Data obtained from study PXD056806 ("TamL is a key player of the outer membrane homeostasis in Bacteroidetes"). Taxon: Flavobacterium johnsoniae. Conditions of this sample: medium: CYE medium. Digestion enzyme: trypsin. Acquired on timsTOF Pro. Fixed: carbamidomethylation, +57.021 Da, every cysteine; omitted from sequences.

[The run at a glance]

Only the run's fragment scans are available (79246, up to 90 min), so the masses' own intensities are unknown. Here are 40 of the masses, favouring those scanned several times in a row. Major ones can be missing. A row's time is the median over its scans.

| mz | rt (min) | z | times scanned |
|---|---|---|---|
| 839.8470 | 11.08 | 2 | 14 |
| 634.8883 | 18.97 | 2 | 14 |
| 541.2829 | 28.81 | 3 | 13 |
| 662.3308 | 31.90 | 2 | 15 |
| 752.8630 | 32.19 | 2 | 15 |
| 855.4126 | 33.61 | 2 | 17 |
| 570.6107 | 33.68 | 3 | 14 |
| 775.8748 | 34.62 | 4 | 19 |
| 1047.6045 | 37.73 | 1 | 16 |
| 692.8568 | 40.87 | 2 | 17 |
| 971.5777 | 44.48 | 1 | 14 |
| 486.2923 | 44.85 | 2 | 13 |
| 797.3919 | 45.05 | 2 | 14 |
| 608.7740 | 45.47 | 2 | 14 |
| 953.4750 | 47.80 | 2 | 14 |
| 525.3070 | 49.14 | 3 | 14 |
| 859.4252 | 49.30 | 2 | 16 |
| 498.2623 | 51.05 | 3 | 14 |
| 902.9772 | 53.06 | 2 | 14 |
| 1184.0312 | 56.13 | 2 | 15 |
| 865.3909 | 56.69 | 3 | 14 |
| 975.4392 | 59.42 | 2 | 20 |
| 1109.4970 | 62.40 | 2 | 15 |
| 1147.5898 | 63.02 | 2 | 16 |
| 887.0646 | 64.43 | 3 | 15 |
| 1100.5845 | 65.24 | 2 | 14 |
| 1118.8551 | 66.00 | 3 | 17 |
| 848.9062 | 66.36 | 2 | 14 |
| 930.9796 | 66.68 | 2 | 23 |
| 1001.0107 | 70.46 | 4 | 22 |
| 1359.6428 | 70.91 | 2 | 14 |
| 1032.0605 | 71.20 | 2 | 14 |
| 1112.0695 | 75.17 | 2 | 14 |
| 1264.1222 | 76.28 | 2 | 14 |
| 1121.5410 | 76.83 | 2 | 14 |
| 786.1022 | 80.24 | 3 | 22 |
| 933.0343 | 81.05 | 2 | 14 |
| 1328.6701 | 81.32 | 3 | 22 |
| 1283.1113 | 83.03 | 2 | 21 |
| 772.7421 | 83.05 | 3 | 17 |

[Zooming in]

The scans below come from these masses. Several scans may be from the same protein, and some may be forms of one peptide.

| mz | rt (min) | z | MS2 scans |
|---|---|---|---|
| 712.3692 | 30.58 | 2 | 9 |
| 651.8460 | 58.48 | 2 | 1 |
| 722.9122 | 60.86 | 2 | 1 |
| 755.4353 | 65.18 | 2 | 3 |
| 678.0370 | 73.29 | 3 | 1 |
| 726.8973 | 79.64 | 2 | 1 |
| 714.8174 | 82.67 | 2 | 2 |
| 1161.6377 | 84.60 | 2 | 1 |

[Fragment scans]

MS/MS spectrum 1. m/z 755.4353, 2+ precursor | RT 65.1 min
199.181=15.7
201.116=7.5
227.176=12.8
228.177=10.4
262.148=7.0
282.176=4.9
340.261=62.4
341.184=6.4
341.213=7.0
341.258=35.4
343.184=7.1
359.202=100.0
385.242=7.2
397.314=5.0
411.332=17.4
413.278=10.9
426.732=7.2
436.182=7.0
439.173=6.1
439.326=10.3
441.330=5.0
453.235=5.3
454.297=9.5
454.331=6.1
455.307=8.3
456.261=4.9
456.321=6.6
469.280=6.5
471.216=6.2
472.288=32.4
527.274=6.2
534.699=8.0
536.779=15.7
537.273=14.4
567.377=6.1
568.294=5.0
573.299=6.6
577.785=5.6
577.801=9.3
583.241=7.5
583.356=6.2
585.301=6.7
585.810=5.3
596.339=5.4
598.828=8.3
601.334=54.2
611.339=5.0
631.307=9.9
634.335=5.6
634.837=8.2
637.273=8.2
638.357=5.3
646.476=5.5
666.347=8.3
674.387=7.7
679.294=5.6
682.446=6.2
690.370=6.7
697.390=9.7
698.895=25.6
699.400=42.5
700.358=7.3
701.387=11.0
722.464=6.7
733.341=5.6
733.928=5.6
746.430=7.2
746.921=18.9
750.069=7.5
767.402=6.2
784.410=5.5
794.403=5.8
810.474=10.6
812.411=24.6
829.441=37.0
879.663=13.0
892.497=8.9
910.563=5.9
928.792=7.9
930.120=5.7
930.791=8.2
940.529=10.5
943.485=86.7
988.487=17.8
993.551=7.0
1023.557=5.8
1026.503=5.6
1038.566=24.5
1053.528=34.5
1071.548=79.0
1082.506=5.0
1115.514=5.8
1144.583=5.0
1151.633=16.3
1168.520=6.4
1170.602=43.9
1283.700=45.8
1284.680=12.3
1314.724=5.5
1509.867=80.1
Best candidate: IILVQNEVELPSR (0.99)
Fragment ions: 359.202: y3 | 943.485: y8 | 1509.867: parent | 1071.548: y9 | 340.261: b3 | 601.334: y5 | 1283.700: y11 | 1170.602: y10 | 699.400: y12²⁺ 13C | 829.441: y7 | 1053.528: y9-H2O | 472.288: y4 | 698.895: y12²⁺ | 812.411: y7-NH3 | 1038.566: b9 | 746.921: parent-NH3²⁺ | 411.332: a4 | 199.181: a2 | 227.176: b2 | 810.474: b7 | 439.326: b4 | 892.497: b8-NH3 | 746.430: parent-H2O²⁺ | 262.148: y2 | 690.370: y12-NH3²⁺ | 471.216: VQNE internal | 527.274: y9-H2O²⁺ | 567.377: b5 | 585.810: y10²⁺

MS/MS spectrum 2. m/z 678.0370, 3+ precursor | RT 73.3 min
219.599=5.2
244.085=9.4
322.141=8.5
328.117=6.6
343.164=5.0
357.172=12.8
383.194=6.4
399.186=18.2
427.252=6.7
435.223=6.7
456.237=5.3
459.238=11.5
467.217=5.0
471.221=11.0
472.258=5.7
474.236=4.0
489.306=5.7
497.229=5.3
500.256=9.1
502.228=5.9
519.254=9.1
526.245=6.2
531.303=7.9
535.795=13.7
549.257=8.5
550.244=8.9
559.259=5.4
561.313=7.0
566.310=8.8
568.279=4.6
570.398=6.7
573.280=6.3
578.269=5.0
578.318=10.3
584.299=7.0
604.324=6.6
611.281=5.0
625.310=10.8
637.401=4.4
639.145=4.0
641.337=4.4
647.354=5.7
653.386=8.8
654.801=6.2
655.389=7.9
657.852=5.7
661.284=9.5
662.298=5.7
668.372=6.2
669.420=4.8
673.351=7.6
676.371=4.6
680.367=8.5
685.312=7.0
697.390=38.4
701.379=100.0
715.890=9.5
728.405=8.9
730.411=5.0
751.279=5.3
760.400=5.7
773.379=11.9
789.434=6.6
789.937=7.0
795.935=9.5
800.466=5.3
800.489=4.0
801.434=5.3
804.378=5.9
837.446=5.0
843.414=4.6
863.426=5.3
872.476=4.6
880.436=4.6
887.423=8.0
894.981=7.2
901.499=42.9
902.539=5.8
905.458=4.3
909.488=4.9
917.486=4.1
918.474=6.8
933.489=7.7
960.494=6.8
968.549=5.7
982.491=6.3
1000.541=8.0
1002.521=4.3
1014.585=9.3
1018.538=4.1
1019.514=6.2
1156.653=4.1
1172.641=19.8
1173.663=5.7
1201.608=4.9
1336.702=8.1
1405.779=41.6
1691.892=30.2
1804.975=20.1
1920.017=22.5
Best candidate: INIDQLYGTLTVPDDVKK (0.99)
Fragment ions: 701.379: y6 | 901.499: y8 | 697.390: b6 | 1691.892: y15 | 1804.975: y16 | 1172.641: y11 | 471.221: NIDQ internal | 578.318: y11-NH3²⁺ | 715.890: y13-H2O²⁺ | 1014.585: y9 | 322.141: YGT internal | 680.367: b6-NH3 | 584.299: b5 | 435.223: LYGT internal | 328.117: PDD internal | 604.324: y5 | 668.372: y12²⁺ | 489.306: y4 | 456.237: b4 | 800.466: y7 | 343.164: NID internal | 837.446: y15-H2O²⁺ | 843.414: b7-NH3 | 917.486: b8 | 1018.538: b9

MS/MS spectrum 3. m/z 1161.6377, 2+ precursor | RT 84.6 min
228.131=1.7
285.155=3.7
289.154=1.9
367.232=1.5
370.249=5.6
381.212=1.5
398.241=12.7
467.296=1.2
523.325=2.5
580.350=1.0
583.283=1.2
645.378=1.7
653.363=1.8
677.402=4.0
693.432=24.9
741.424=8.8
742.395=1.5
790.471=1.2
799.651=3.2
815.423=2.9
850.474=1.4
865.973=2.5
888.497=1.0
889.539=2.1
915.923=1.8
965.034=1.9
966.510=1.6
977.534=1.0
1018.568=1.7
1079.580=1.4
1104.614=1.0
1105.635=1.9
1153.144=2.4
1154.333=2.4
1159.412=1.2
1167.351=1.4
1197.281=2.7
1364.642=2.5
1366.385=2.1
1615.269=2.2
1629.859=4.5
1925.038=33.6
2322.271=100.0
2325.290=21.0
Best candidate: NLGIPVVPVEDITSFPEILGGR (0.90)
Fragment ions: 2322.271: parent | 1925.038: y18 | 693.432: b7 | 398.241: b4 | 741.424: y7 | 1629.859: y15 | 285.155: b3 | 815.423: y15²⁺ | 1153.144: parent-NH3²⁺ | 889.539: b9 | 228.131: b2 | 367.232: GIPV internal | 381.212: b4-NH3 | 790.471: b8 | 888.497: y8 | 1104.614: y21²⁺

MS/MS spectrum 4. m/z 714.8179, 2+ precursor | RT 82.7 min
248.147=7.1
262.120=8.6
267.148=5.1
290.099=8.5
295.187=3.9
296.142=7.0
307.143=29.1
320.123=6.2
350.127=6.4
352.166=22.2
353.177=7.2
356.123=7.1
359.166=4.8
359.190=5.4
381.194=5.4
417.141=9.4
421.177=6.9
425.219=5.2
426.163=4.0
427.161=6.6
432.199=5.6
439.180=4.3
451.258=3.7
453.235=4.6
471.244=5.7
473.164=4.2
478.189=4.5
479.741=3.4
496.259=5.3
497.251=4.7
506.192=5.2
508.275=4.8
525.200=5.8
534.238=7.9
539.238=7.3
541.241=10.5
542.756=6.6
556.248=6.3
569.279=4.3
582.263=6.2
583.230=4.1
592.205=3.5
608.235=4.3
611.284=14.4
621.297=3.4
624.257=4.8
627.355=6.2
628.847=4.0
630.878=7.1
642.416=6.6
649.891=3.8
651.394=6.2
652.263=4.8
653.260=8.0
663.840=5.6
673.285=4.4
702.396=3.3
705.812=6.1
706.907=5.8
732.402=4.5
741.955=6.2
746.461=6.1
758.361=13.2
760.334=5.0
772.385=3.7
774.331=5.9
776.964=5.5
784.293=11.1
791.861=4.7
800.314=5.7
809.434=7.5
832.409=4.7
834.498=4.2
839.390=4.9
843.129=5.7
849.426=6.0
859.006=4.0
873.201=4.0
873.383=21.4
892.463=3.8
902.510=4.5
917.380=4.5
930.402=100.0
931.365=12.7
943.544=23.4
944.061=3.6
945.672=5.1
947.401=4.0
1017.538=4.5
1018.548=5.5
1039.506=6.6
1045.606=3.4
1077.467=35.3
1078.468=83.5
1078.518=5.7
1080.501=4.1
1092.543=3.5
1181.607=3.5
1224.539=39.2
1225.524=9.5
Best candidate: GFFFGDFDAMFK (0.99)
Fragment ions: 930.402: y8 | 1224.539: y10 | 1077.467: y9 | 352.166: b3 | 873.383: y7 | 611.284: y5 | 758.361: y6 | 539.238: y9²⁺ | 556.248: b5 | 320.123: FGD internal | 705.812: parent-H2O²⁺ | 496.259: y4 | 425.219: y3

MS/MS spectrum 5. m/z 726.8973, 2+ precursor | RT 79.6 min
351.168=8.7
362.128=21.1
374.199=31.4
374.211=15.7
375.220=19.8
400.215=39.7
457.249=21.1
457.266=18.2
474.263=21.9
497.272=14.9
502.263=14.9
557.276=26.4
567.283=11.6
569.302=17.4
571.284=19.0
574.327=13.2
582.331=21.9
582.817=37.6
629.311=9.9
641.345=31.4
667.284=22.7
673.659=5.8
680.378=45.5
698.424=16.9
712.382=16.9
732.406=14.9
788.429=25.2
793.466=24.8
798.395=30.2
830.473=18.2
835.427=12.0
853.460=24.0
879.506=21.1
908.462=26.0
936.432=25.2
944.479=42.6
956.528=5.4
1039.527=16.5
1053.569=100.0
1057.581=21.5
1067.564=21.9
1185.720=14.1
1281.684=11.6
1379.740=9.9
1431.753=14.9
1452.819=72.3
Best candidate: ASIQPYLISWFK (0.90)
Fragment ions: 1053.569: y8 | 680.378: y5 | 400.215: b4 | 582.817: y9-NH3²⁺ | 793.466: y6 | 497.272: b5 | 502.263: IQPY internal | 574.327: PYLIS internal | 567.283: y4 | 956.528: y7

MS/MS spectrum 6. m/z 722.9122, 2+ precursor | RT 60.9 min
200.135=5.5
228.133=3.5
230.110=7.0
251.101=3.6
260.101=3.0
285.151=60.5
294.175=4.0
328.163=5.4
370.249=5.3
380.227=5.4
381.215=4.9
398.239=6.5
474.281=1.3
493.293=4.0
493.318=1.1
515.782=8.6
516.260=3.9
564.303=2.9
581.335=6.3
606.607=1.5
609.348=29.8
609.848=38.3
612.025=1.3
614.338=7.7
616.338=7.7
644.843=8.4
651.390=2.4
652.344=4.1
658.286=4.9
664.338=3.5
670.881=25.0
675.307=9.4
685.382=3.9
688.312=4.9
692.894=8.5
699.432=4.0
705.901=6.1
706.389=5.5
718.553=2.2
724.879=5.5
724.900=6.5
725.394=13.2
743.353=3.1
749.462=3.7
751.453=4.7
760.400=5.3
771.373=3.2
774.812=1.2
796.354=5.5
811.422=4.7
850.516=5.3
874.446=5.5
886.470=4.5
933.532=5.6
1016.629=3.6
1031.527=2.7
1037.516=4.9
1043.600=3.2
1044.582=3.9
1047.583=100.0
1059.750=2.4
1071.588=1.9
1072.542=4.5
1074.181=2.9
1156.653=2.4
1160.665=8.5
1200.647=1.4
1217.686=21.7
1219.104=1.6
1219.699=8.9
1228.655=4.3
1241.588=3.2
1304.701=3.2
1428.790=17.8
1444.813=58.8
Best candidate: NIGLPDVRNYKR (0.45); or another sequence or form (0.55)
Fragment ions: 1047.583: y8 | 285.151: b3 | 1444.813: parent | 609.848: y10²⁺ 13C | 609.348: y10²⁺ | 1217.686: y10 | 515.782: y8-NH3²⁺ | 1160.665: y9 | 398.239: b4 | 200.135: a2 | 380.227: b4-H2O | 370.249: a4 | 381.215: b4-NH3 | 228.133: b2 | 1200.647: y10-NH3

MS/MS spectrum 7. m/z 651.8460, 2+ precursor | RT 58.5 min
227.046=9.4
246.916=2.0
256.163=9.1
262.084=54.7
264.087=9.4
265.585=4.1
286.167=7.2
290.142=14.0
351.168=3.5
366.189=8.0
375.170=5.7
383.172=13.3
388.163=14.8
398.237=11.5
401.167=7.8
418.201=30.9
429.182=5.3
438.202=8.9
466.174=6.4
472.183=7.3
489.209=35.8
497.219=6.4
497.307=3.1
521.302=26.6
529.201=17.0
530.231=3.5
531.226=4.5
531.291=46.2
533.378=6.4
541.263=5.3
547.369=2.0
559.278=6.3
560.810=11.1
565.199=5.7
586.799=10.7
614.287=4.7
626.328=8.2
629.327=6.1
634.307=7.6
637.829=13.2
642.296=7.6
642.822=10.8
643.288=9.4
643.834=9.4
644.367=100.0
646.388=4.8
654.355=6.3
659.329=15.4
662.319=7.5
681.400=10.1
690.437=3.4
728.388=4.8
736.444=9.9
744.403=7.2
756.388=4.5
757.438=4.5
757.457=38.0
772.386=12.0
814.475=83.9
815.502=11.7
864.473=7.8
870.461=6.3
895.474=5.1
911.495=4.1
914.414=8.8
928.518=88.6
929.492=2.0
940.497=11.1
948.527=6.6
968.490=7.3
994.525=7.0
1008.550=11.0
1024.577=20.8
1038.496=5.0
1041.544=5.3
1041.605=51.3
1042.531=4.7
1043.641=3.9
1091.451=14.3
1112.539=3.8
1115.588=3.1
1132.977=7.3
Best candidate: TCLNGLLIQDR (0.99)
Fragment ions: 644.367: y5 | 928.518: y8 | 814.475: y7 | 262.084: b2 | 1041.605: y9 | 531.291: y4 | 757.457: y6 | 489.209: b4 | 418.201: y3 | 521.302: y9²⁺ | 1024.577: y9-NH3 | 529.201: b5-NH3 | 659.329: b6 | 388.163: CLN internal | 290.142: y2 | 398.237: LNGL internal | 642.296: b6-NH3 | 472.183: b4-NH3 | 375.170: b3 | 911.495: y8-NH3

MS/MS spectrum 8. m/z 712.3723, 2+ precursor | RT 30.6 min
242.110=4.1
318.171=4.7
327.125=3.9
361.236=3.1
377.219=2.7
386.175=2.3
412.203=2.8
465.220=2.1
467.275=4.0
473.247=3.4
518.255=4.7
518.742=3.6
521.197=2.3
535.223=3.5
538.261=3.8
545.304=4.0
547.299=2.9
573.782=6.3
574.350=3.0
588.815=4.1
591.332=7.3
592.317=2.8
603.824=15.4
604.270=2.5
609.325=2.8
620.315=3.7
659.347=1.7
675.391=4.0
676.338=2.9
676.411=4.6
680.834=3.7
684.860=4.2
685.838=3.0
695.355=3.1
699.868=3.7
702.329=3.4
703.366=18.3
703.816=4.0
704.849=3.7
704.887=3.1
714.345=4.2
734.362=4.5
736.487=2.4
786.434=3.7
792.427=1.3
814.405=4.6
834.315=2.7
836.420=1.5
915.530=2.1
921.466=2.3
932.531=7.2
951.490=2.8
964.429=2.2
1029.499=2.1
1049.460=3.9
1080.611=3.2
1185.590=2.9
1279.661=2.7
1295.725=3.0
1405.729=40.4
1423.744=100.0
Best candidate: QDTFKETNVTLK (0.90)
Fragment ions: 703.366: parent-H2O²⁺ | 932.531: y8 | 675.391: y6 | 327.125: b3-H2O | 786.434: y7-H2O | 361.236: y3 | 574.350: y5 | 964.429: b8

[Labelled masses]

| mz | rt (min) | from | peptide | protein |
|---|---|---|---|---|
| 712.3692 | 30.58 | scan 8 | QDTFKETNVTLK | Peptidase family S33 (A5FJ69) |
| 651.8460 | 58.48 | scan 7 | TCLNGLLIQDR | purH |
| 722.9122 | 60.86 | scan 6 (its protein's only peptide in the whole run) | NIGLPDVRNYKR (only a guess) | Regulator (A0A1J7CB65), if the peptide is right (rests on one peptide) |
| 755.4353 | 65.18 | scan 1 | IILVQNEVELPSR | purH |
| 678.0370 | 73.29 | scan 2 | INIDQLYGTLTVPDDVKK | Peptidase family S33 (A5FJ69) |
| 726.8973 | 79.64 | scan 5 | ASIQPYLISWFK | Peptidase family S33 (A5FJ69) |
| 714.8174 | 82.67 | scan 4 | GFFFGDFDAMFK | purH |
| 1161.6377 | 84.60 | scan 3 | NLGIPVVPVEDITSFPEILGGR | purH |

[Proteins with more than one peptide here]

- Scans 1, 3, 4 and 7: 4 peptides of Bifunctional purine biosynthesis protein PurH (purH, A0A1M5GMY3). These scans cover residues 55-76, 231-242, 353-365 and 369-379 of its 517 residues.
- Scans 2, 5 and 8: 3 peptides of Peptidase family S33 (Fjoh_1717, A5FJ69). These scans cover residues 23-52 and 217-228 of its 315 residues.